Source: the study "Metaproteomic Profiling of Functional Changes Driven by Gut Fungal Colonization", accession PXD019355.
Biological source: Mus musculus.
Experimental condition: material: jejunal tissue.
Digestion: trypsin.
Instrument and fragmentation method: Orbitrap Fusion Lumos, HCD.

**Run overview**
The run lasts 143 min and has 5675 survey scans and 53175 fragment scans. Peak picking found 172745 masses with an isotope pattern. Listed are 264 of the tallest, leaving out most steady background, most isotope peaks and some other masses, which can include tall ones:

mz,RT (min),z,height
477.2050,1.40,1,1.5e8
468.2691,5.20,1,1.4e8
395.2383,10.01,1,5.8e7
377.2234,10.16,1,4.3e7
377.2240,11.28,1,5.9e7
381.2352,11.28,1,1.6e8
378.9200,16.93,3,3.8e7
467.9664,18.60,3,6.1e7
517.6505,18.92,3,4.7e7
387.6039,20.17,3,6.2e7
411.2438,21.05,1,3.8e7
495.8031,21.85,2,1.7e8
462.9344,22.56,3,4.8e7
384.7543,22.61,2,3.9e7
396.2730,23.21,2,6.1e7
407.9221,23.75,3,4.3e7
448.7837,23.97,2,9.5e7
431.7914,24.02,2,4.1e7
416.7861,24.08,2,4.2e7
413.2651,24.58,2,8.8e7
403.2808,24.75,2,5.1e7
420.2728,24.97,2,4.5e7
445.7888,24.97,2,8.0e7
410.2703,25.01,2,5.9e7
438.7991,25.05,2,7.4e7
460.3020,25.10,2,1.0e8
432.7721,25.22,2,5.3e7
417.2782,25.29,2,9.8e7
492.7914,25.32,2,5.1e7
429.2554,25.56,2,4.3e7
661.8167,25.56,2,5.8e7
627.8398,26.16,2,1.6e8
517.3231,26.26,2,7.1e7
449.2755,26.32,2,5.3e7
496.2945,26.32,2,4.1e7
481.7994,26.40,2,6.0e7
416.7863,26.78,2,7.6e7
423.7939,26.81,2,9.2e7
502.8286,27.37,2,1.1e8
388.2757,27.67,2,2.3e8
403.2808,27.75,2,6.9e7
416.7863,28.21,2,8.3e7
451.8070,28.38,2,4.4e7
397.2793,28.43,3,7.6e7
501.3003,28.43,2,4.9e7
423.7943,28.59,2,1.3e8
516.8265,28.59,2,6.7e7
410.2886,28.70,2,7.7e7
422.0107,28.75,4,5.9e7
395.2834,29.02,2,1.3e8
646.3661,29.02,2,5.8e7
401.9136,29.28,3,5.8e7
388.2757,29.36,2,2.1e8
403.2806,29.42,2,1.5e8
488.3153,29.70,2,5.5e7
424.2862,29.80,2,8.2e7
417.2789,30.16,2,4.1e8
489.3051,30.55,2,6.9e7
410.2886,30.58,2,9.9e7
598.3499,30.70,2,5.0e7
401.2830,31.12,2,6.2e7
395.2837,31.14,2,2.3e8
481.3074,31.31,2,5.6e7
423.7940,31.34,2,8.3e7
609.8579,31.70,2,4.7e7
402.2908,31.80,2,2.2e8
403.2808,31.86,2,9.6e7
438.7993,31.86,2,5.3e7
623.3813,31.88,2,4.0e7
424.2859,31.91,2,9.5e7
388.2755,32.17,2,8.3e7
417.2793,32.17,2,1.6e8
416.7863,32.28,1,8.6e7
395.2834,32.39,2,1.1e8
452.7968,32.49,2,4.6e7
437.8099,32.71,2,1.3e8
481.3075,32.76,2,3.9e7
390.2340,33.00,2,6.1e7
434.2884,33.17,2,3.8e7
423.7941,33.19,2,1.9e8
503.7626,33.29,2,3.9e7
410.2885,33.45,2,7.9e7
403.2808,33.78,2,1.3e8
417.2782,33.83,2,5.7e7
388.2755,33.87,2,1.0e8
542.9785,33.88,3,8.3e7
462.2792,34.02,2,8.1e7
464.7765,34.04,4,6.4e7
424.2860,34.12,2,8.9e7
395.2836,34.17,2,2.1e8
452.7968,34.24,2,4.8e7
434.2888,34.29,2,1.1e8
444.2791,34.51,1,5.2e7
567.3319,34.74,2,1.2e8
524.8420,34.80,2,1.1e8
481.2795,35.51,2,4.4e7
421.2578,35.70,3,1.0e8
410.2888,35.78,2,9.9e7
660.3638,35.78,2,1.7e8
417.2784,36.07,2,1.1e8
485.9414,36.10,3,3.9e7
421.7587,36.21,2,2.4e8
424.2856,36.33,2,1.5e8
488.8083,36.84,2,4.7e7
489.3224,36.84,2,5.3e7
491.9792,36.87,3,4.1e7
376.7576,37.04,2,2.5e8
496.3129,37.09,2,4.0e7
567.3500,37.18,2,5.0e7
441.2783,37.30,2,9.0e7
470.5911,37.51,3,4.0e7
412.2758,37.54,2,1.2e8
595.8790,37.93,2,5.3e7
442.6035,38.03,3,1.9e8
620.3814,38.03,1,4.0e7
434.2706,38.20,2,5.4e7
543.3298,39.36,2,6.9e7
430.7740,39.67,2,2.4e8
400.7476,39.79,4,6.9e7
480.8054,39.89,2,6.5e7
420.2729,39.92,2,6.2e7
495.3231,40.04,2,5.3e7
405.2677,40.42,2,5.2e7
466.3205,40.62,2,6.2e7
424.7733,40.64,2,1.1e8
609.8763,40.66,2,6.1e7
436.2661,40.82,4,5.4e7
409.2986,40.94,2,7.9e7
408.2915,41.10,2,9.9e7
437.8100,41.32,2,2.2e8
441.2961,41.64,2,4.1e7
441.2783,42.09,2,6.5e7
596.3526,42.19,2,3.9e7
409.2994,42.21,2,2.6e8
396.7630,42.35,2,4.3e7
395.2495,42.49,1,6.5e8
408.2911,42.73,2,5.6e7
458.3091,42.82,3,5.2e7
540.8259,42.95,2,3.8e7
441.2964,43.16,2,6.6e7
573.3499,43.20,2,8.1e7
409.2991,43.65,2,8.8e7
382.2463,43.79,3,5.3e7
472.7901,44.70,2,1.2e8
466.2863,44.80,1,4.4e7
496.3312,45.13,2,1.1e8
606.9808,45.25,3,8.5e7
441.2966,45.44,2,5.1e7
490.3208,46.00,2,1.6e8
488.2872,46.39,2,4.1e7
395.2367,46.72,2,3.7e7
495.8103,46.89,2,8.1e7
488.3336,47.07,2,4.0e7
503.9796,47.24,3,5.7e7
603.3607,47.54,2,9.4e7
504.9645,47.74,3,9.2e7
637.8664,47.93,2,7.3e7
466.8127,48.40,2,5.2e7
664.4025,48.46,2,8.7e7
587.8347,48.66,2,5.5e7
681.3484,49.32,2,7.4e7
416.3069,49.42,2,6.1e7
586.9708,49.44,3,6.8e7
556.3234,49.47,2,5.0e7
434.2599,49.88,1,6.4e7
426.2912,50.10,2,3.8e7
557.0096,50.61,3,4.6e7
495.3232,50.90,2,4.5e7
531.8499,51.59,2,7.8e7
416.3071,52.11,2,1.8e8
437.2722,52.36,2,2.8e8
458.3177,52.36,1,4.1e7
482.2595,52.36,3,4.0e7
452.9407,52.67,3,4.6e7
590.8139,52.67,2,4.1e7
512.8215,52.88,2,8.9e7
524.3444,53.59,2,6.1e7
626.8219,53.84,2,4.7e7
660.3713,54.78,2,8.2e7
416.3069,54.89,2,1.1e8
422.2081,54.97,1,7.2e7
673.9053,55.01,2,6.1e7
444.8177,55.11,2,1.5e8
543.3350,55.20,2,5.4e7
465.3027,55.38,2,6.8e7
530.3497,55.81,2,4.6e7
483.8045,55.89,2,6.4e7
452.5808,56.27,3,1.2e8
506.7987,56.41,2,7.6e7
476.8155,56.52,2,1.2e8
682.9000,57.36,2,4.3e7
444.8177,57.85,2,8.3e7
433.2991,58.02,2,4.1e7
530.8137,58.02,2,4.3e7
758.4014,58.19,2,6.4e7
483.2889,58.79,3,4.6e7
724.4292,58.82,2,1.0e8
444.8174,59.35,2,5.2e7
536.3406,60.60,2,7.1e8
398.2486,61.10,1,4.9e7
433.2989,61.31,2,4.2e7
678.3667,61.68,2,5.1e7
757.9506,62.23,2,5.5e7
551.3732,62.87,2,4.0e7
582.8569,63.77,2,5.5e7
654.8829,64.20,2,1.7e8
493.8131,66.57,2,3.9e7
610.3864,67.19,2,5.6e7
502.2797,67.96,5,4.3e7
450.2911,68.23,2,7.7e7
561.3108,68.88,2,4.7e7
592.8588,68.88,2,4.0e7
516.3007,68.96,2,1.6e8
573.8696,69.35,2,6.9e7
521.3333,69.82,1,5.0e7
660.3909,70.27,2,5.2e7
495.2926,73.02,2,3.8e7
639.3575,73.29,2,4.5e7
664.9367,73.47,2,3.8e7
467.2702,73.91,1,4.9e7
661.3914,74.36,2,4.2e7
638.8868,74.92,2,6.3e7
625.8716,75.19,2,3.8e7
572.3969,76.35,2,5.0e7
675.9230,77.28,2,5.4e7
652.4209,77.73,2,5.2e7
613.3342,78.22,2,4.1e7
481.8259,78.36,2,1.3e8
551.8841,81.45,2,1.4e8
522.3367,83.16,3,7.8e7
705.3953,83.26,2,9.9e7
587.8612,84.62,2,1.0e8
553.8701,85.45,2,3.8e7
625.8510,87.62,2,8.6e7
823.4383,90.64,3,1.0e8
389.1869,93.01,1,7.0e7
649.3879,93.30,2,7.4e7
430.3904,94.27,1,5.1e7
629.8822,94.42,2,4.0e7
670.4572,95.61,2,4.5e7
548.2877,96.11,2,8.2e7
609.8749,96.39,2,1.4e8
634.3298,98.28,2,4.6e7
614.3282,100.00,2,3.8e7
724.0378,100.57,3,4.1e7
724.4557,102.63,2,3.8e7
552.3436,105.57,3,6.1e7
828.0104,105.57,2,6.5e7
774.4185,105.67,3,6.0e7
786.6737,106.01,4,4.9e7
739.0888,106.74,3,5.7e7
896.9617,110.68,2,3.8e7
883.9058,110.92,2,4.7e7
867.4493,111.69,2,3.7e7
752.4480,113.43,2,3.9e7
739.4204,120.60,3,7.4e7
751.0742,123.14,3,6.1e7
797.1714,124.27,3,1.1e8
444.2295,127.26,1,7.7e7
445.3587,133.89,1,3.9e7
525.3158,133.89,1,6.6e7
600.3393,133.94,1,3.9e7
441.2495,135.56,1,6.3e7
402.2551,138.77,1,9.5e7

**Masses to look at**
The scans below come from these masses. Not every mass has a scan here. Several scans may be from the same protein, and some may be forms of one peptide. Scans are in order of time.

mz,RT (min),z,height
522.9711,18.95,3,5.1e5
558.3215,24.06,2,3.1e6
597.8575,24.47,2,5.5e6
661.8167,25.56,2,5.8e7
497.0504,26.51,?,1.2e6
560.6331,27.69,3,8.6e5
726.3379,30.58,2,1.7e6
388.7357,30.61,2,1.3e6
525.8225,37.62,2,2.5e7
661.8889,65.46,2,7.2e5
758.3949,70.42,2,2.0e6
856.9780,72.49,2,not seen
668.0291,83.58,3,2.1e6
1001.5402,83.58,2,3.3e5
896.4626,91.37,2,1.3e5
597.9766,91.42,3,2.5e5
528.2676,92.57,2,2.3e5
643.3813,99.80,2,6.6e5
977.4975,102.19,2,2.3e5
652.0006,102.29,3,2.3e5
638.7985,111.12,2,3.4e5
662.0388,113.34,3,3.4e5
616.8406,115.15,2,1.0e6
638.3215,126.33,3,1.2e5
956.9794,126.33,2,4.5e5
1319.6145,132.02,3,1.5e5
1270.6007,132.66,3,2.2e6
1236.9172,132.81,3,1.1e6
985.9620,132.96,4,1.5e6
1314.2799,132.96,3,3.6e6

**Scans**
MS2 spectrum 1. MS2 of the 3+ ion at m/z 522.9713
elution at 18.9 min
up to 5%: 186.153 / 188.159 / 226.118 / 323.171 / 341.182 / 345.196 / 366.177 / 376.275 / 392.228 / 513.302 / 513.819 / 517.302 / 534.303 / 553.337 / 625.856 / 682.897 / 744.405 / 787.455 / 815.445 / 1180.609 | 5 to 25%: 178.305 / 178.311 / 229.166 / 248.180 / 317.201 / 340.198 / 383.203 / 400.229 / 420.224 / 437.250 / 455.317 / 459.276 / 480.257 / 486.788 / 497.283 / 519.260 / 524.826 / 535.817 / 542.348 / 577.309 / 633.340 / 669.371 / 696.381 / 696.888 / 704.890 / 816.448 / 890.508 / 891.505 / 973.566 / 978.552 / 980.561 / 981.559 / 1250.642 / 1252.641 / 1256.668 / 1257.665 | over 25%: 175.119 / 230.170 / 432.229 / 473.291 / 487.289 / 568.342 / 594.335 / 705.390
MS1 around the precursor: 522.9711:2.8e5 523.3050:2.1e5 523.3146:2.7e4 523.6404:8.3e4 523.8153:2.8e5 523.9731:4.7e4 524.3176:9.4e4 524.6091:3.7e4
Peak labels: y1 (175.119), y3 (400.229), y4 (497.283), y5 (594.335), y7^2 (524.826), y8^2 (568.342), y9^2 (625.856), b1 (317.201), b2 (432.229), b3 (519.260), b5 (973.566), b5^2 (487.289), b6^2 (535.817), y3-17 (383.203), y4-17 (480.257), y5-17 (577.309), internal PQ (226.118), internal PPQ (323.171), internal PPPQ (420.224), internal PK[TMT6plex] (455.317), internal SPK[TMT6plex] (542.348), whole tag (230.170)
Possible peptides:
- [TMT6plex]-SDSPK[TMT6plex]PPPQR, 0.99
Source protein: 6-phosphogluconolactonase (Pgls, Q9CQ60)

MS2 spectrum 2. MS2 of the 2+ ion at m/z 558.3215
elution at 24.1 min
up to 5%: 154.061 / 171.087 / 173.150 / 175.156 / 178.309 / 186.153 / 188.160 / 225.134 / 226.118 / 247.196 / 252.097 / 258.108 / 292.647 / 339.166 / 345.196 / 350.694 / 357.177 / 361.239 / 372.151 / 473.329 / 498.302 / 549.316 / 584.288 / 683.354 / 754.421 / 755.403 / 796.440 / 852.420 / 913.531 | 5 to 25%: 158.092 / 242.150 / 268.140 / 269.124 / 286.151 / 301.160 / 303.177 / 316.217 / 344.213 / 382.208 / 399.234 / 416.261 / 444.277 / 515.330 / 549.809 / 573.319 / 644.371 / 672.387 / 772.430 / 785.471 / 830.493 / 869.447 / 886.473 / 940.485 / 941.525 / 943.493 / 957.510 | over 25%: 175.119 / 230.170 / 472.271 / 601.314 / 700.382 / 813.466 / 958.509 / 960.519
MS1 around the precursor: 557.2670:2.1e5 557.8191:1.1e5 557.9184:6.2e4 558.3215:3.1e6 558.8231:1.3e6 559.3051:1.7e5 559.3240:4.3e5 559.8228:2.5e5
Peak labels: y1 (175.119), y4 (416.261), y5 (515.330), y6 (644.371), y7 (772.430), b1 (344.213), b2 (472.271), b3 (601.314), b4 (700.382), b7 (941.525), y1-17 (158.092), y4-17 (399.234), y5-17 (498.302), y7-18 (754.421), y7-17 (755.403), b3-17 (584.288), b4-17 (683.354), a1 (316.217), a2 (444.277), a3 (573.319), a4 (672.387), a7 (913.531), prec-18^2 (549.316), prec-17^2 (549.809), internal GAI (242.150), internal QE (258.108), internal QEV-18 (339.166), internal QEV (357.177), whole tag (230.170)
Possible peptides:
- [TMT6plex]-NQEVGAIR, 0.99
Source protein: N-acetyltaurine hydrolase (Pter, Q60866)

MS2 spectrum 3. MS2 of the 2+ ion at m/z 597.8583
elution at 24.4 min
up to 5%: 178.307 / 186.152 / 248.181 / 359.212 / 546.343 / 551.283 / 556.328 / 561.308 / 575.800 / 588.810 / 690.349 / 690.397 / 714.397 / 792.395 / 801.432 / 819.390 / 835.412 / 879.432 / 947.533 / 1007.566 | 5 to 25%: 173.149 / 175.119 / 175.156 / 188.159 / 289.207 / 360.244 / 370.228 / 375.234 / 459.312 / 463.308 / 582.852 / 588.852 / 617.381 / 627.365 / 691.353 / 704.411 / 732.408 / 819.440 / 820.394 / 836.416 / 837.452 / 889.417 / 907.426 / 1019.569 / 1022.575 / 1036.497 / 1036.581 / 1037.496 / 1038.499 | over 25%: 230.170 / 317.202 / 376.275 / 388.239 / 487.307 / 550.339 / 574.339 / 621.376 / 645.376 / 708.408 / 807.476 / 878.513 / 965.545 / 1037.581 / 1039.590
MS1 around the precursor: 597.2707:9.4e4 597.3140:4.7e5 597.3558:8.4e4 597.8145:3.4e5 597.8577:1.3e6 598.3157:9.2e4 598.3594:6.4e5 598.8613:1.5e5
Peak labels: y1 (376.275), y2 (463.308), y3 (550.339), y4 (621.376), y5 (708.408), y6 (807.476), y7 (878.513), b1 (317.202), b2 (388.239), b3 (487.307), b4 (574.339), b5 (645.376), b6 (732.408), b7 (819.440), y5-18 (690.397), b2-18 (370.228), b4-18 (556.328), b5-18 (627.365), b6-18 (714.397), b7-18 (801.432), a1 (289.207), a2 (360.244), a3 (459.312), a4 (546.343), a5 (617.381), a6 (704.411), prec-18^2 (588.852), whole tag (230.170)
Possible peptides:
- [TMT6plex]-SAVSASSK[TMT6plex], 0.99
Source protein: Cytochrome b-c1 complex subunit 7 (Uqcrb, Q9D855)

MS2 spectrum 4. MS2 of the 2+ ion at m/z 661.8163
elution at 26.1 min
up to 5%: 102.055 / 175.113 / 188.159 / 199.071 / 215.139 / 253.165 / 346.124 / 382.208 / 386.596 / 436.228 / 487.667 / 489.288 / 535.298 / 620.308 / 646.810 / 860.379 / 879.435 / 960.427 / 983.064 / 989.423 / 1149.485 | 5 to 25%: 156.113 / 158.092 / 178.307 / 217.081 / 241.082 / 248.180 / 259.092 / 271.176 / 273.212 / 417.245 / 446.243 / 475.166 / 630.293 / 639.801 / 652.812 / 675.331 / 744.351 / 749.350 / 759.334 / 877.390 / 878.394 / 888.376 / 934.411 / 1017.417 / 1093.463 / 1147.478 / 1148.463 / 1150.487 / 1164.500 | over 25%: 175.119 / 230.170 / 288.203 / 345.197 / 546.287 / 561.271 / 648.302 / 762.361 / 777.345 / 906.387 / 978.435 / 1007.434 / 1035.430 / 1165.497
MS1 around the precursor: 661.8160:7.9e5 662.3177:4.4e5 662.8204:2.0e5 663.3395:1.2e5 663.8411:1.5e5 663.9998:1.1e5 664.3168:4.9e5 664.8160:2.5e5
Peak labels: y1 (175.119), y2 (288.203), y3 (417.245), y4 (546.287), y5 (675.331), y6 (762.361), y7 (877.390), y8 (978.435), b1 (345.197), b2 (446.243), b3 (561.271), b4 (648.302), b5 (777.345), b6 (906.387), b7 (1035.430), y1-17 (158.092), y2-17 (271.176), y6-18 (744.351), y8-18 (960.427), b4-18 (630.293), b5-18 (759.334), b6-18 (888.376), b7-18 (1017.417), a4 (620.308), a5 (749.350), a6 (878.394), a7 (1007.434), prec-18^2 (652.812), internal TD-18 (199.071), internal TD (217.081), internal EE-18 (241.082), internal EE (259.092), internal SEE (346.124), internal SEEE (475.166), immonium E (102.055), whole tag (230.170)
Possible peptides:
- [TMT6plex]-DTDSEEEIR, 0.99
Source protein: Calmodulin-1 (Calm1, P0DP26) (or a close relative)

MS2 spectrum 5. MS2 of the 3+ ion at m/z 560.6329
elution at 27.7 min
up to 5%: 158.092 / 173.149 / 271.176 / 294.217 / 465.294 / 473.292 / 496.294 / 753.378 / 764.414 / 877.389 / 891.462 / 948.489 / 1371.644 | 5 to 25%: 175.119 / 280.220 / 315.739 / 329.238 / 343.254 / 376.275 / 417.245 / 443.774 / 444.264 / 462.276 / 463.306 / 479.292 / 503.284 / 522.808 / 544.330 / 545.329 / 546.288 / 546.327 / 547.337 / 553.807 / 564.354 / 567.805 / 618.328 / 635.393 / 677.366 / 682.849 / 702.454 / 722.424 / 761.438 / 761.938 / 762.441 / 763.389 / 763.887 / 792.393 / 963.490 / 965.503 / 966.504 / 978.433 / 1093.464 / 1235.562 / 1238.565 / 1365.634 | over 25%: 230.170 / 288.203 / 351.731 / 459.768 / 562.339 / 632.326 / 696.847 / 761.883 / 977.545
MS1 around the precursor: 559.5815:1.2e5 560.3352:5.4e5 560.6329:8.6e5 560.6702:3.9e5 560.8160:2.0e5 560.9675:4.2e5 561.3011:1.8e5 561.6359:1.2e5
Compared with scan 4, this peptide measures about 357.26 Da heavier. The peaks in common include that scan's y1, y2, y3, y4, y7 and y8. Shifted by that mass: scan 4's b1 to 702.454 (b2 here).
Peak labels: y1 (175.119), y2 (288.203), y3 (417.245), y4 (546.288), y7 (877.389), y8 (978.433), y9 (1093.464), b1^2 (294.217), b2 (702.454), b2^2 (351.731), b4^2 (459.768), b5^2 (503.284), b6^2 (567.805), b7^2 (632.326), b8^2 (696.847), y1-17 (158.092), y2-17 (271.176), whole tag (230.170)
Possible peptides:
- [TMT6plex]-K[TMT6plex]DTDSEEEIR, 0.99
Source protein: Calmodulin-1 (Calm1, P0DP26) (or a close relative)

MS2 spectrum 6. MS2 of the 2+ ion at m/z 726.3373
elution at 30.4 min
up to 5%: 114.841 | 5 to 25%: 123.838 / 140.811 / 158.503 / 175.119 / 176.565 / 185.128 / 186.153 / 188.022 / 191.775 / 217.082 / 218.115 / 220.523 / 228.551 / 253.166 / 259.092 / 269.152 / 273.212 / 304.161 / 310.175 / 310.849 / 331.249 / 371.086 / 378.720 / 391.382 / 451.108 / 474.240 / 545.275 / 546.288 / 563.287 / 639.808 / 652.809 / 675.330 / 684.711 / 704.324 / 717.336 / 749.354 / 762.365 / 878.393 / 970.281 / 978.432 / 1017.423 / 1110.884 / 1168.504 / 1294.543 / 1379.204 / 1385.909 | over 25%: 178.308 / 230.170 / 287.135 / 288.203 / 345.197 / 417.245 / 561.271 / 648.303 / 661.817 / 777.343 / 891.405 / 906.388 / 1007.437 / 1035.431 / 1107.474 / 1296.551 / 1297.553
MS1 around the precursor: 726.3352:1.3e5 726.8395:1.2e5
Against scan 4, this peptide measures about 129.04 Da heavier. Shared peaks include that scan's b1, b3, b4, b5, b6 and b7. Moved by the same mass: scan 4's y1 to 304.161 (y2 here), y2 to 417.245 (y3 here), y3 to 546.288 (y4 here), y4 to 675.330 (y5 here), y6 to 891.405 (y7 here).
Peak labels: y2 (304.161), y3 (417.245), y4 (546.288), y5 (675.330), y7 (891.405), y9 (1107.474), b1 (345.197), b3 (561.271), b4 (648.303), b5 (777.343), b6 (906.388), b7 (1035.431), b9^2 (652.809), y2-17 (287.135), b7-18 (1017.423), a5 (749.354), a6 (878.393), a7 (1007.437), prec-18^2 (717.336), internal TD (217.082), internal EE (259.092), whole tag (230.170)
Possible peptides:
- [TMT6plex]-DTDSEEEIRE, 0.99
Source protein: Calmodulin-1 (Calm1, P0DP26) (or a close relative)

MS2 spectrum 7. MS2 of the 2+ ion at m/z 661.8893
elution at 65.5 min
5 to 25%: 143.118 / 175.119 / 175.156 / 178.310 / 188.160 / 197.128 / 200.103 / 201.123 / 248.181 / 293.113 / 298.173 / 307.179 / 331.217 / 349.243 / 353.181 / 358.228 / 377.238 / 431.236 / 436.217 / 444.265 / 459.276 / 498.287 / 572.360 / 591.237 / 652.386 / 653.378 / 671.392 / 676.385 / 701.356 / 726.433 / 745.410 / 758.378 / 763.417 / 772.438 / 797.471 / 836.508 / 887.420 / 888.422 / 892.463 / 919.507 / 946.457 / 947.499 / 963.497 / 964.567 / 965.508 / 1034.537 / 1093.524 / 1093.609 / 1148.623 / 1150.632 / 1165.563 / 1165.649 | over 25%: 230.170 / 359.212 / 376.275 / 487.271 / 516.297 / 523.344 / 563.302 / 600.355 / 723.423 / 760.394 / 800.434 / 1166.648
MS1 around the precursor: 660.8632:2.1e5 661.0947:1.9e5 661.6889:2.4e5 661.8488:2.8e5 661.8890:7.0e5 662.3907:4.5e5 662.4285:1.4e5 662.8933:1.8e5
Peak labels: y1 (376.275), y2 (523.344), y3 (652.386), y4 (723.423), y5 (836.508), y6 (964.567), b1 (359.212), b2 (487.271), b3 (600.355), b4 (671.392), b5 (800.434), b6 (947.499), a1 (331.217), a2 (459.276), a3 (572.360), a5 (772.438), a6 (919.507), prec-17^2 (653.378), whole tag (230.170)
Possible peptides:
- [TMT6plex]-EQIAEFK[TMT6plex], 0.99
Source protein: Calmodulin-1 (Calm1, P0DP26) (or a close relative)

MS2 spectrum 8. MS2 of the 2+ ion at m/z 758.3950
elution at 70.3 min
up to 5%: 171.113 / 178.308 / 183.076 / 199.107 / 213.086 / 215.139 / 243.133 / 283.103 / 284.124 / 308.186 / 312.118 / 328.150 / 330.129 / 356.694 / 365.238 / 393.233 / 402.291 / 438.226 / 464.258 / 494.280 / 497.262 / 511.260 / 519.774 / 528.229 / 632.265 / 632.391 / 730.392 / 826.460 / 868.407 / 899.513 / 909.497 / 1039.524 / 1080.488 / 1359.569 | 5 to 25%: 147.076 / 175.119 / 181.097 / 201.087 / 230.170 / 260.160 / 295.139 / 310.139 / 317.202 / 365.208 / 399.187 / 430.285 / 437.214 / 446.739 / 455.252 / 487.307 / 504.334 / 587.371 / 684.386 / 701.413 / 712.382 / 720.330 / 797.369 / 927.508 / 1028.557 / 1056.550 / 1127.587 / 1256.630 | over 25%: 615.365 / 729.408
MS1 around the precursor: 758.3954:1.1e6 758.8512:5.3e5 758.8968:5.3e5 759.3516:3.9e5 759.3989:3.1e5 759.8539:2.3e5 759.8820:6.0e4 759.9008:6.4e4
Peak labels: y1 (147.076), y2 (260.160), b1 (317.202), b2 (430.285), b3 (487.307), b4 (615.365), b5 (729.408), b6 (826.460), b7 (927.508), b8 (1056.550), b9 (1127.587), b10 (1256.630), y2-17 (243.133), b5-17 (712.382), b7-18 (909.497), b8-17 (1039.524), a2 (402.291), a4 (587.371), a5 (701.413), a7 (899.513), a8 (1028.557), internal LG (171.113), internal PT-18 (181.097), internal EA-18 (183.076), internal PT (199.107), internal EA (201.087), internal PTE-18 (310.139), internal EAE-18 (312.118), internal PTE (328.150), internal EAE (330.129), internal PTEA (399.187), internal PTEAE (528.229), whole tag (230.170)
Possible peptides:
- [TMT6plex]-SLGQNPTEAELQ, 0.99
Source protein: Calmodulin-1 (Calm1, P0DP26) (or a close relative)

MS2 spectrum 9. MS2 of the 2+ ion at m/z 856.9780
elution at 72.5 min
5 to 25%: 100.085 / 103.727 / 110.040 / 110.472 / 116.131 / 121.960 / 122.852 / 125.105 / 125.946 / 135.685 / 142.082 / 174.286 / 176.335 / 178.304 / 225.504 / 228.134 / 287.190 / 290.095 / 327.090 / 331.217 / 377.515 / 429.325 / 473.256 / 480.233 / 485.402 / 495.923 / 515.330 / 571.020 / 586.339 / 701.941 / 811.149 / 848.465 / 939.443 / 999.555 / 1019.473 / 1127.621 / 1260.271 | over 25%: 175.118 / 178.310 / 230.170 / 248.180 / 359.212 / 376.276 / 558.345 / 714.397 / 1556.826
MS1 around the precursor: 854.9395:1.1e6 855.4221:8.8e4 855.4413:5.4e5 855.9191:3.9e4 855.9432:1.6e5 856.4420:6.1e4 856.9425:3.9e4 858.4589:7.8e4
Peak labels: y1 (175.118), y5 (515.330), y9 (999.555), y10 (1127.621), b1 (359.212), b2 (473.256), b3 (586.339), b4 (714.397), a1 (331.217), a3 (558.345), prec-17^2 (848.465), internal VGA (228.134), whole tag (230.170)
Possible peptides:
- [TMT6plex]-ENLQLNQEVGAIR, 0.99
Source protein: N-acetyltaurine hydrolase (Pter, Q60866)

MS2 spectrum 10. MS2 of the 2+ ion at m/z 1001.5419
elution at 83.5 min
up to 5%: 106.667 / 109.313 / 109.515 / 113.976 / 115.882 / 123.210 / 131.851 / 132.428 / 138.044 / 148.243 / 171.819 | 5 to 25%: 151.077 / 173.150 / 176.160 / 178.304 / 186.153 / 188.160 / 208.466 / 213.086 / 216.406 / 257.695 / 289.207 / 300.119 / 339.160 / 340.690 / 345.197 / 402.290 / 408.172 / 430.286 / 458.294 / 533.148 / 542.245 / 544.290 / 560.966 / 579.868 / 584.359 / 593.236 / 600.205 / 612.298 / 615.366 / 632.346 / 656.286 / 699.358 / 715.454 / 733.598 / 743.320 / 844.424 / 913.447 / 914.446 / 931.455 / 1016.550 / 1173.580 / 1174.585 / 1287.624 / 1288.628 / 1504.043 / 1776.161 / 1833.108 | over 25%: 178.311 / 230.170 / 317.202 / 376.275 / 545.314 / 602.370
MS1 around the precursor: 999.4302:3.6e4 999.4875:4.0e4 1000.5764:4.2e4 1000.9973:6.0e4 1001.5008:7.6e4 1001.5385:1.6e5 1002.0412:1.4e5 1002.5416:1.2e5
Peak labels: y1 (376.275), y3 (602.370), y4 (715.454), b1 (317.202), b2 (430.286), b3 (545.314), b4 (632.346), b6 (844.424), b7 (931.455), b9 (1173.580), b10 (1287.624), y3-18 (584.359), b7-18 (913.447), a1 (289.207), a2 (402.290), internal PD (213.086), internal DSP (300.119), internal PDSLE (542.245), internal PDSLEN (656.286), whole tag (230.170), b7-18 isotope (914.446), b10 isotope (1288.628)
Possible peptides:
- [TMT6plex]-SIDSPDSLENIPEK[TMT6plex], 0.99
Source protein: Transforming protein RhoA (Rhoa, Q9QUI0) (or a close relative)

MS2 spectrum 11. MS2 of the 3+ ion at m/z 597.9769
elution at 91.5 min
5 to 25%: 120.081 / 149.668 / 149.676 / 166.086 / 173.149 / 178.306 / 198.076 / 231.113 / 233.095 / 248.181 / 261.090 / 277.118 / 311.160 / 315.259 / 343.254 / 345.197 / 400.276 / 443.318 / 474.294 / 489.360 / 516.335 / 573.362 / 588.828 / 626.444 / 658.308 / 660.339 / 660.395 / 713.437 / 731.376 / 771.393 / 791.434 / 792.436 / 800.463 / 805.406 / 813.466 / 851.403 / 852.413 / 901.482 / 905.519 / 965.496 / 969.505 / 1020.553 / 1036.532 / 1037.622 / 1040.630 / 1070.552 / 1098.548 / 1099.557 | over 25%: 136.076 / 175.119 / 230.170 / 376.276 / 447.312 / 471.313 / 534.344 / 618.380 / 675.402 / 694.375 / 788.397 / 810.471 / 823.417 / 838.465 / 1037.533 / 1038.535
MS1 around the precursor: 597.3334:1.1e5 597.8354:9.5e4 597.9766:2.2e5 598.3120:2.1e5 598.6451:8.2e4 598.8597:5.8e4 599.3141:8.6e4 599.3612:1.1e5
Peak labels: y1 (376.276), y2 (447.312), y3 (534.344), y4 (694.375), y5 (823.417), b1 (343.254), b2 (400.276), b3 (471.313), b4 (618.380), b5 (675.402), b6 (838.465), b7 (969.505), b8 (1098.548), y3-18 (516.335), y5-18 (805.406), a1 (315.259), a3 (443.318), a6 (810.471), a8 (1070.552), internal ME-28 (233.095), internal ME (261.090), immonium F (120.081), immonium Y (136.076), whole tag (230.170)
Possible peptides:
- [TMT6plex]-IGAFGYMEC[Carbamidomethyl]SAK[TMT6plex], 0.99
Source protein: Transforming protein RhoA (Rhoa, Q9QUI0)

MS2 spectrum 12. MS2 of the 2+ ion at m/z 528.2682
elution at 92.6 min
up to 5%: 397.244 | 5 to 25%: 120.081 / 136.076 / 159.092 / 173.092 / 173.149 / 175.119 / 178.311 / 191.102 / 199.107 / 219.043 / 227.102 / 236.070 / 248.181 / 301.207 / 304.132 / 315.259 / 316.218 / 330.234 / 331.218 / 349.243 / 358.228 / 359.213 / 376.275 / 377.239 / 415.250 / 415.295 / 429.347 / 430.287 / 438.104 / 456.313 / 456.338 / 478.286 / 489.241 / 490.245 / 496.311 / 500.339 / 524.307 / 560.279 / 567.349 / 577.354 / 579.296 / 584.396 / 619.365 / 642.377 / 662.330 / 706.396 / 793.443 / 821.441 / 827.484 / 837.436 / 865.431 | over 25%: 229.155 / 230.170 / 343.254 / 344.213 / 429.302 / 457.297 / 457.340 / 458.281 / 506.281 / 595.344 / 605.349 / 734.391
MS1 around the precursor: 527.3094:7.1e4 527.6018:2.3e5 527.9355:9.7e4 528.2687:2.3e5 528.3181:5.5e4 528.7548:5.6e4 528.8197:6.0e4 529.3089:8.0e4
Peak labels: y2 (191.102), b1 (359.213), b2 (458.281), b3 (605.349), b4 (734.391), b5 (865.431), y2-18 (173.092), y3-18 (304.132), a1 (331.218), a2 (430.287), a3 (577.354), a4 (706.396), a5 (837.436), immonium F (120.081), whole tag (230.170)
Possible peptides:
- [TMT6plex]-EVFEMAT, 0.95
Source protein: Transforming protein RhoA (Rhoa, Q9QUI0) (or a close relative)

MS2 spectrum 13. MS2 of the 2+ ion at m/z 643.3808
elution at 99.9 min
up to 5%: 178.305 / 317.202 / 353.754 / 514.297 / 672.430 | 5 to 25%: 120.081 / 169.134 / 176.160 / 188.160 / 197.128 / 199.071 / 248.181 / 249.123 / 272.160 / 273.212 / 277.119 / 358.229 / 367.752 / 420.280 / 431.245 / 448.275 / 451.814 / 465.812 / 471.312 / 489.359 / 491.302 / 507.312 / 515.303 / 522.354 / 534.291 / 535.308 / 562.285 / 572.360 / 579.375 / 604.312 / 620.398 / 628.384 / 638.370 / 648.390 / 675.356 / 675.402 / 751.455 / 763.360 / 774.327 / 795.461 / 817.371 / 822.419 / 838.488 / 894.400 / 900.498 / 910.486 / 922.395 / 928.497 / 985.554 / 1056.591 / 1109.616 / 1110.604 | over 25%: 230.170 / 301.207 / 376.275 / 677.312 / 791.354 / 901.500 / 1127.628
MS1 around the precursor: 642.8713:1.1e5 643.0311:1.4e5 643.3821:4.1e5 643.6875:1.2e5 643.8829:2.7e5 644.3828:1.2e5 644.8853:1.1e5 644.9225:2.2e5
Peak labels: y1 (376.275), y2 (491.302), y3 (638.370), y4 (751.455), y5 (838.488), y6 (985.554), b1 (301.207), b2 (448.275), b3 (535.308), b4 (648.390), b5 (795.461), b6 (910.486), a1 (273.212), a2 (420.280), a3 (507.312), a4 (620.398), immonium F (120.081), whole tag (230.170)
Possible peptides:
- [TMT6plex]-AFSLFDK[TMT6plex], 0.99
Source protein: Calmodulin-1 (Calm1, P0DP26) (or a close relative)

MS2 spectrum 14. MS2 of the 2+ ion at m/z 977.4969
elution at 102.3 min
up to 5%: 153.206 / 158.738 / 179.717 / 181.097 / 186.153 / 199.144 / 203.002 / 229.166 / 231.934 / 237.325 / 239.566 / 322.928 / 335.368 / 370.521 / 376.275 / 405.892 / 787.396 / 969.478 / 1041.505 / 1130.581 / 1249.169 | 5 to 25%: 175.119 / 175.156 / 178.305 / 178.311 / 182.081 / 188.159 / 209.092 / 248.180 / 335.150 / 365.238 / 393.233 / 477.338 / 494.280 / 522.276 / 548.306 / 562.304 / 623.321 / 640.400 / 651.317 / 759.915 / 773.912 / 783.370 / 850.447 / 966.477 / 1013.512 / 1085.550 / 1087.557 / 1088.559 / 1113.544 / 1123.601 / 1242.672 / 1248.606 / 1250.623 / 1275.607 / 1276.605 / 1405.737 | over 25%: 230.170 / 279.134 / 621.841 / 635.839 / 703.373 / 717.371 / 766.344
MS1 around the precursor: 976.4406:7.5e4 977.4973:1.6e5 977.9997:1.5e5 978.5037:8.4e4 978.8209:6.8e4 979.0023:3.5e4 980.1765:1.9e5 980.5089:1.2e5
Peak labels: y1 (182.081), y2 (279.134), b1 (393.233), b2 (522.276), b3 (651.317), b4 (766.344), b5 (1123.601), b5^2 (562.304), b6^2 (635.839), b7^2 (717.371), b8^2 (773.912), a1 (365.238), a2 (494.280), a3 (623.321), whole tag (230.170)
Possible peptides:
- [TMT6plex]-YEEDK[TMT6plex]FYLEPY, 0.99
Source protein: Cytochrome b-c1 complex subunit 7 (Uqcrb, Q9D855)

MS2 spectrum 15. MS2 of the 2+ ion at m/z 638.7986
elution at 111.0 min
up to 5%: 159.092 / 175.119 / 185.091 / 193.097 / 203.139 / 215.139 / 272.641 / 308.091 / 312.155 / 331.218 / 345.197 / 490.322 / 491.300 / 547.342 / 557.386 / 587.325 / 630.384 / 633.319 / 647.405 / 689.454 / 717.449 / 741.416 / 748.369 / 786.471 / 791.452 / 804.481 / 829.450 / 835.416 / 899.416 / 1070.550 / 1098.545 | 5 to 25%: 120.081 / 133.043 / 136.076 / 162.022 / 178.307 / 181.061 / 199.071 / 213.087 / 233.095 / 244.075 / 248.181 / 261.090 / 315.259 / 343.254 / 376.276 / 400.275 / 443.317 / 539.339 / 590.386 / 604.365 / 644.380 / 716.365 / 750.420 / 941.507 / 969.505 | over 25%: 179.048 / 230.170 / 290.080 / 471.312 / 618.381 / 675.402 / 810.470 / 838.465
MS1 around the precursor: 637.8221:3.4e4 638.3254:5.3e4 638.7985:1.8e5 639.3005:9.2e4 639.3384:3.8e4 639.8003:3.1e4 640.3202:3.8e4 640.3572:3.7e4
Relative to scan 11, the neutral mass is about 515.33 Da lighter. The peaks in common include scan 11's b1, b2, b3, b4, b5, b6, b7 and b8. Shifted by that mass: that scan's y4 to 179.048 (y1 here), y5 to 308.091 (y2 here).
Peak labels: y1 (179.048), y2 (308.091), b1 (343.254), b2 (400.275), b3 (471.312), b4 (618.381), b5 (675.402), b6 (838.465), b7 (969.505), b8 (1098.545), y2-18 (290.080), a1 (315.259), a3 (443.317), a4 (590.386), a5 (647.405), a6 (810.470), a7 (941.507), a8 (1070.550), internal ME-28 (233.095), internal ME (261.090), immonium F (120.081), immonium C(cam) (133.043), immonium Y (136.076), whole tag (230.170)
Possible peptides:
- [TMT6plex]-IGAFGYMEC[Carbamidomethyl], 0.99
Source protein: Transforming protein RhoA (Rhoa, Q9QUI0)

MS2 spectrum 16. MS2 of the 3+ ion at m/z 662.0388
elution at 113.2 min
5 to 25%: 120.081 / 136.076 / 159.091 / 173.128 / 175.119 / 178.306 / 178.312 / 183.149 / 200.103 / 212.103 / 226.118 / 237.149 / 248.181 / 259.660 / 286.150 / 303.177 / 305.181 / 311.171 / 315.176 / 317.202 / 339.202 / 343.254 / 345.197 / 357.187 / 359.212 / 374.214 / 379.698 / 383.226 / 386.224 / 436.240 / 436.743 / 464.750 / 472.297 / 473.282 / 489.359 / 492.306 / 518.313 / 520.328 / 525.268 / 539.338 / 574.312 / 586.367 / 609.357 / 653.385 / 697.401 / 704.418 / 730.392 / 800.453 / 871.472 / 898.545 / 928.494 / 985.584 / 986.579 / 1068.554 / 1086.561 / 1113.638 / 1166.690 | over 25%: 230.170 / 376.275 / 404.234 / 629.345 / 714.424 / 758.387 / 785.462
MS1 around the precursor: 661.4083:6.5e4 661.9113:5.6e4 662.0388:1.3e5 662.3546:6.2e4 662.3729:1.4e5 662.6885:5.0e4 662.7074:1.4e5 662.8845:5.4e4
Peak labels: y1 (175.119), y2 (303.177), y3 (374.214), y4 (473.282), y5 (586.367), y6 (714.424), y7 (785.462), y8 (898.545), y9 (985.584), y11 (1113.638), b1 (317.202), b2 (404.234), b4 (629.345), b5 (758.387), b6 (871.472), b7 (928.494), b9 (1086.561), y2-17 (286.150), y3-17 (357.187), y6-17 (697.401), b2-18 (386.224), b9-18 (1068.554), a5 (730.392), internal AQ (200.103), internal PQ (226.118), internal PQELG (525.268), whole tag (230.170), y9 isotope (986.579)
Possible peptides:
- [TMT6plex]-SSPQELGASLAQLVAQR, 0.99
Source protein: 6-phosphogluconolactonase (Pgls, Q9CQ60)

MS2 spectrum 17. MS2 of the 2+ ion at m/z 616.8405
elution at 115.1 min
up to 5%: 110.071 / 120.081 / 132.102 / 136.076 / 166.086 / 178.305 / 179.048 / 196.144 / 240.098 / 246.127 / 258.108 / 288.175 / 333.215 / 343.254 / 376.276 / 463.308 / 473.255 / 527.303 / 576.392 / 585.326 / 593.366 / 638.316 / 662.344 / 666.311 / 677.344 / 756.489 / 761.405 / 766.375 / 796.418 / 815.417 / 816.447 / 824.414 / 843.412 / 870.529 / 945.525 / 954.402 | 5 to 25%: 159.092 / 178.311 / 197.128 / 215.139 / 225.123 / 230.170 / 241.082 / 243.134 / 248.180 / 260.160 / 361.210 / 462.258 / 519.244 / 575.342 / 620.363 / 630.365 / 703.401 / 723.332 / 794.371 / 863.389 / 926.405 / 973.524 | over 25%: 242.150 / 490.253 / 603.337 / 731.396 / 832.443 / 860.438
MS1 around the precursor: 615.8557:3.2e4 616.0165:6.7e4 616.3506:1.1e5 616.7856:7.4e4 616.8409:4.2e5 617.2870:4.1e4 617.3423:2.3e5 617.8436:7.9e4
Peak labels: y1 (132.102), y2 (260.160), b1 (361.210), b2 (490.253), b3 (603.337), b4 (731.396), b5 (860.438), b6 (973.524), y2-18 (242.150), y2-17 (243.134), b3-18 (585.326), b5-17 (843.412), a1 (333.215), a2 (462.258), a3 (575.342), a4 (703.401), a5 (832.443), a6 (945.525), internal QE-18 (240.098), internal QE (258.108), whole tag (230.170)
Possible peptides:
- [TMT6plex]-MELQEIQL, 0.50
- [TMT6plex]-MEIQEIQL, 0.50
Source protein: Tropomyosin alpha-1 chain (Tpm1, P58771) (or a close relative)

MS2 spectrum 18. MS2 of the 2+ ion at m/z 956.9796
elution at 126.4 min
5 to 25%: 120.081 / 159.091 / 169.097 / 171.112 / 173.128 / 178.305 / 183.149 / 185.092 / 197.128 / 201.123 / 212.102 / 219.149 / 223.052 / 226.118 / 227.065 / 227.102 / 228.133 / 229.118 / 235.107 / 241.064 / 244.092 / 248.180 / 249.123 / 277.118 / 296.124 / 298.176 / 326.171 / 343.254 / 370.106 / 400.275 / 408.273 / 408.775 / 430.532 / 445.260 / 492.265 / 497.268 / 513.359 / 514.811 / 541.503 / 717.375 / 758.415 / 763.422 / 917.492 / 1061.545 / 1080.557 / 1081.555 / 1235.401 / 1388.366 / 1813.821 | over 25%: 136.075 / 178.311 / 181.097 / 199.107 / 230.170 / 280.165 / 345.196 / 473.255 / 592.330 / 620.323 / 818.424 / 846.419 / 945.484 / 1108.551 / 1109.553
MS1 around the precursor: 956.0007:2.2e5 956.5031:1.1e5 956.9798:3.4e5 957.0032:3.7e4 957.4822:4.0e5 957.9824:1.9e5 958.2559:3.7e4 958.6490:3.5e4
Peak labels: b1 (345.196), b2 (473.255), b3 (620.323), b4 (717.375), b5 (846.419), b6 (945.484), b7 (1108.551), y2-18 (244.092), a2 (445.260), a3 (592.330), a5 (818.424), a6 (917.492), a7 (1080.557), internal VPT-18 (280.165), internal VPT (298.176), internal PEV (326.171), immonium F (120.081), immonium Y (136.075), whole tag (230.170)
Possible peptides:
- [TMT6plex]-DQFPEVYVPTVFEN, 0.99
Source protein: Transforming protein RhoA (Rhoa, Q9QUI0) (or a close relative)

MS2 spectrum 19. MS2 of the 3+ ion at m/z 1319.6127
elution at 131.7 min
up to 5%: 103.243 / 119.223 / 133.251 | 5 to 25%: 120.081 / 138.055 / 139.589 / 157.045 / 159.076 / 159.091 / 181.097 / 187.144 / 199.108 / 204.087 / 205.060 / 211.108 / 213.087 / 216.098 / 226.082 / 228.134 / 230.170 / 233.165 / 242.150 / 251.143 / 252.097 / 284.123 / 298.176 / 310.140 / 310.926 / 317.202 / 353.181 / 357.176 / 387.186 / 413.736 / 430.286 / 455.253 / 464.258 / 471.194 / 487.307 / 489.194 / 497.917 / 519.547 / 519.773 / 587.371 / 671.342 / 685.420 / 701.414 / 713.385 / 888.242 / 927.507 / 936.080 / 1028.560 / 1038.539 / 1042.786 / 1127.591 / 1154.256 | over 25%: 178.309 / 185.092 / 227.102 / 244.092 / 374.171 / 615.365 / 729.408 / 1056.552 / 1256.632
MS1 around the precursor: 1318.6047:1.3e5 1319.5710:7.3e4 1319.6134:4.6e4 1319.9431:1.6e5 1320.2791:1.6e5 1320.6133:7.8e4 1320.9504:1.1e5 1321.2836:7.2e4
Relative to scan 8, the neutral mass is about 2441.04 Da heavier. The peaks in common include scan 8's b2, b3, b4, b5, b7, b8, b9 and b10.
Peak labels: b1 (317.202), b2 (430.286), b3 (487.307), b4 (615.365), b5 (729.408), b7 (927.507), b8 (1056.552), b9 (1127.591), b10 (1256.632), b8-18 (1038.539), a4 (587.371), a5 (701.414), a8 (1028.560), internal ADG (244.092), internal LQD (357.176), internal FPE (374.171), internal GTID (387.186), internal DFPE (489.194), immonium F (120.081), whole tag (230.170)
Possible peptides:
- [TMT6plex]-SLGQNPTEAELQDM[Oxidation]INEVDADGNGTIDFPEFLTM, 0.50
- [TMT6plex]-SLGQNPTEAELQDMINEVDADGNGTIDFP[Oxidation]EFLTM, 0.35
Source protein: Calmodulin-1 (Calm1, P0DP26)

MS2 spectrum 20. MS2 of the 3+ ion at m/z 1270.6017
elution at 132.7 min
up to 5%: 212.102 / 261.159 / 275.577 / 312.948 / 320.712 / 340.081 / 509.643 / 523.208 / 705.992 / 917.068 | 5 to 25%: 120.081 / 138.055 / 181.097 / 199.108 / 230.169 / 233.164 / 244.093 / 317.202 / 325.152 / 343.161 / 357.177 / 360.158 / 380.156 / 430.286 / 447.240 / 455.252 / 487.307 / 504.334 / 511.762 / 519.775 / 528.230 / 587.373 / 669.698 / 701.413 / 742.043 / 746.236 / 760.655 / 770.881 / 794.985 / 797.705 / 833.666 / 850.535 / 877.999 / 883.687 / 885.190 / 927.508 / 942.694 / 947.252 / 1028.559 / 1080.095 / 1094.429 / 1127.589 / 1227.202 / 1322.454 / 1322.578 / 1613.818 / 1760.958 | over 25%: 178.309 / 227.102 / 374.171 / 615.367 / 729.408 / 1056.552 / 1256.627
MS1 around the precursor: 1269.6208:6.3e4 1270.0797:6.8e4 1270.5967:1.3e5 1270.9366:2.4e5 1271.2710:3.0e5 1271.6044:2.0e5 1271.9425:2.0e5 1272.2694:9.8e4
Against scan 8, this peptide measures about 2294.01 Da heavier. Shared peaks include scan 8's b2, b3, b4, b5, b7, b8, b9 and b10.
Peak labels: b1 (317.202), b2 (430.286), b3 (487.307), b4 (615.367), b5 (729.408), b7 (927.508), b8 (1056.552), b9 (1127.589), b10 (1256.627), a4 (587.373), a5 (701.413), a8 (1028.559), internal ADG (244.093), internal NEV-18 (325.152), internal NEV (343.161), internal LQD (357.177), internal DMI (360.158), internal FPE (374.171), internal PTEAE (528.230), immonium F (120.081), whole tag (230.169)
Possible peptides:
- [TMT6plex]-SLGQNPTEAELQDMINEVDADGNGTIDFPEFLT, 0.90
Source protein: Calmodulin-1 (Calm1, P0DP26)

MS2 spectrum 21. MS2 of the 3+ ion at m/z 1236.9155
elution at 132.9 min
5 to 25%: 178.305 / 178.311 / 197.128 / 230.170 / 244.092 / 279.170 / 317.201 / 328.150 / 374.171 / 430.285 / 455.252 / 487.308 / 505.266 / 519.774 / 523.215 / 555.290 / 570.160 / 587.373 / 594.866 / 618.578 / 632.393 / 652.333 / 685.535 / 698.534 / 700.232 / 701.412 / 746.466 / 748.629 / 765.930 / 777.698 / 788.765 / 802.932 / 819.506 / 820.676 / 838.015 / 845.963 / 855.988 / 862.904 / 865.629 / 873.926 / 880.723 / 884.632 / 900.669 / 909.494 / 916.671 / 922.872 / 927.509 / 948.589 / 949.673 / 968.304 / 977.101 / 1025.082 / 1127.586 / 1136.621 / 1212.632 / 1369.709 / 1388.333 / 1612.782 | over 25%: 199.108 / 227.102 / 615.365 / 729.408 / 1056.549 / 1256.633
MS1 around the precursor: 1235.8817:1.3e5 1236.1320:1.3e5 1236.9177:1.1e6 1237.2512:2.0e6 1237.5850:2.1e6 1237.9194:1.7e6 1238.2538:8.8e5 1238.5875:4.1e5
Against scan 20, this peptide measures about 101.06 Da lighter. The peaks in common include that scan's b2, b3, b4, b5, b7, b8, b9 and b10.
Peak labels: y2 (279.170), y4 (505.266), y5 (652.333), b1 (317.201), b2 (430.285), b3 (487.308), b4 (615.365), b5 (729.408), b7 (927.509), b8 (1056.549), b9 (1127.586), b10 (1256.633), b11 (1369.709), b7-18 (909.494), a4 (587.373), a5 (701.412), internal ADG (244.092), internal PTE (328.150), internal FPE (374.171), whole tag (230.170)
Possible peptides:
- [TMT6plex]-SLGQNPTEAELQDMINEVDADGNGTIDFPEFL, 0.90
Source protein: Calmodulin-1 (Calm1, P0DP26)

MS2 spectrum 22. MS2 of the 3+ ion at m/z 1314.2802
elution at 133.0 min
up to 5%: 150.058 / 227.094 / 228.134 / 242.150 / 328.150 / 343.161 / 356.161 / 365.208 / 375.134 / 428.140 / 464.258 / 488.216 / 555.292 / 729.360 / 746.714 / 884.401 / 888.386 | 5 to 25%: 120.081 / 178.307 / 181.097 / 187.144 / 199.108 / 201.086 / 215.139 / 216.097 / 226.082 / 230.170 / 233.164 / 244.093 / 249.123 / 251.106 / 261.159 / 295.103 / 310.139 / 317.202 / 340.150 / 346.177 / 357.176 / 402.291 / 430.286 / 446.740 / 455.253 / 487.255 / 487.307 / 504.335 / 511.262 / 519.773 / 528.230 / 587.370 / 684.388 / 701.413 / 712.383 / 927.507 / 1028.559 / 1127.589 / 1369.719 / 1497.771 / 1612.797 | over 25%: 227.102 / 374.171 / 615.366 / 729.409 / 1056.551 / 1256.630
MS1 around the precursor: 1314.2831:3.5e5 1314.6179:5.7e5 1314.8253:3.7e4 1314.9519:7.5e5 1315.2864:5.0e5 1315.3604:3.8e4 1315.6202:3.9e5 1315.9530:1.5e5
Relative to scan 20, the neutral mass is about 131.04 Da heavier. The peaks in common include that scan's b2, b3, b4, b5, b7, b8, b9 and b10.
Peak labels: y1 (150.058), y2 (251.106), y4 (511.262), b1 (317.202), b2 (430.286), b3 (487.307), b4 (615.366), b5 (729.409), b7 (927.507), b8 (1056.551), b9 (1127.589), b10 (1256.630), b11 (1369.719), b12 (1497.771), b13 (1612.797), y3-18 (346.177), b5-17 (712.383), a2 (402.291), a4 (587.370), a5 (701.413), a8 (1028.559), internal PT-18 (181.097), internal TI-28 (187.144), internal PT (199.108), internal EA (201.086), internal TI (215.139), internal QD-28 (216.097), internal PE (227.102), internal IN (228.134), internal FL-28 (233.164), internal LQ (242.150), internal QD (244.093), internal FL (261.159), internal PTE-18 (310.139), internal PTE (328.150), internal NEV (343.161), internal FPE-18 (356.161), internal LQD (357.176), internal FPE (374.171), internal QDM (375.134), internal PEFL (487.255), internal LQDM (488.216), internal PTEAE (528.230), immonium F (120.081), whole tag (230.170)
Possible peptides:
- [TMT6plex]-SLGQNPTEAELQDMINEVDADGNGTIDFPEFLTM, 0.90
Source protein: Calmodulin-1 (Calm1, P0DP26)

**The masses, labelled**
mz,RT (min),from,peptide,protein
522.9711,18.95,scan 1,[TMT6plex]-SDSPK[TMT6plex]PPPQR,Pgls
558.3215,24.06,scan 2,[TMT6plex]-NQEVGAIR,Pter
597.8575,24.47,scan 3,[TMT6plex]-SAVSASSK[TMT6plex],Uqcrb
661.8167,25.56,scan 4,[TMT6plex]-DTDSEEEIR,Calm1 (or a close relative)
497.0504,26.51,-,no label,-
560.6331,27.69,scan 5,[TMT6plex]-K[TMT6plex]DTDSEEEIR,Calm1 (or a close relative)
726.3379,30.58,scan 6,[TMT6plex]-DTDSEEEIRE,Calm1 (or a close relative)
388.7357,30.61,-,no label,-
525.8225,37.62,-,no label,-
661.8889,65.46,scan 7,[TMT6plex]-EQIAEFK[TMT6plex],Calm1 (or a close relative)
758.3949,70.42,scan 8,[TMT6plex]-SLGQNPTEAELQ,Calm1 (or a close relative)
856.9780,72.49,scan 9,[TMT6plex]-ENLQLNQEVGAIR,Pter
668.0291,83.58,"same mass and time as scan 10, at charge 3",[TMT6plex]-SIDSPDSLENIPEK[TMT6plex],Rhoa (or a close relative)
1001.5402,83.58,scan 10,[TMT6plex]-SIDSPDSLENIPEK[TMT6plex],Rhoa (or a close relative)
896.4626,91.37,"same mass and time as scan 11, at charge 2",[TMT6plex]-IGAFGYMEC[Carbamidomethyl]SAK[TMT6plex],Rhoa
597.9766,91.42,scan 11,[TMT6plex]-IGAFGYMEC[Carbamidomethyl]SAK[TMT6plex],Rhoa
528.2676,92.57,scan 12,[TMT6plex]-EVFEMAT,Rhoa (or a close relative)
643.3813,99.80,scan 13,[TMT6plex]-AFSLFDK[TMT6plex],Calm1 (or a close relative)
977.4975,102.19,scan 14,[TMT6plex]-YEEDK[TMT6plex]FYLEPY,Uqcrb
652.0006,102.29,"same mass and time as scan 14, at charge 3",[TMT6plex]-YEEDK[TMT6plex]FYLEPY,Uqcrb
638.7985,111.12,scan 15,[TMT6plex]-IGAFGYMEC[Carbamidomethyl],Rhoa
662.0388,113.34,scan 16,[TMT6plex]-SSPQELGASLAQLVAQR,Pgls
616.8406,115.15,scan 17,[TMT6plex]-MELQEIQL (I or L uncertain),Tpm1 (or a close relative)
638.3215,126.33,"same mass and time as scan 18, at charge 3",[TMT6plex]-DQFPEVYVPTVFEN,Rhoa (or a close relative)
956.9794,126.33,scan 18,[TMT6plex]-DQFPEVYVPTVFEN,Rhoa (or a close relative)
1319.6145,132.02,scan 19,[TMT6plex]-SLGQNPTEAELQDM[Oxidation]INEVDADGNGTIDFPEFLTM (site uncertain),Calm1
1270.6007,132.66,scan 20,[TMT6plex]-SLGQNPTEAELQDMINEVDADGNGTIDFPEFLT,Calm1
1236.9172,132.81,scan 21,[TMT6plex]-SLGQNPTEAELQDMINEVDADGNGTIDFPEFL,Calm1
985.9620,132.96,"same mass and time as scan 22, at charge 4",[TMT6plex]-SLGQNPTEAELQDMINEVDADGNGTIDFPEFLTM,Calm1
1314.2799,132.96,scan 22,[TMT6plex]-SLGQNPTEAELQDMINEVDADGNGTIDFPEFLTM,Calm1

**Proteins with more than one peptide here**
- Scans 1 and 16: 2 peptides of 6-phosphogluconolactonase (Pgls, Q9CQ60). These scans cover residues 13-29 and 176-185 of its 257 residues.
- Scans 2 and 9: 2 peptides of N-acetyltaurine hydrolase (Pter, Q60866). These scans cover residues 69-81 of its 349 residues.
- Scans 3 and 14: 2 peptides of Cytochrome b-c1 complex subunit 7 (Uqcrb, Q9D855). These scans cover residues 5-12 and 84-94 of its 111 residues.
- Scans 4, 5, 6, 7, 8, 13, 19, 20, 21 and 22: 9 peptides of Calmodulin-1 (Calm1, P0DP26). These scans cover residues 8-14, 16-22, 39-72 and 78-88 of its 149 residues. 6 of the peptides could also come from a close relative.
- Scans 10, 11, 12, 15 and 18: 5 peptides of Transforming protein RhoA (Rhoa, Q9QUI0). These scans cover residues 28-41, 85-98, 151-162 and 169-175 of its 193 residues. 3 of the peptides could also come from a close relative.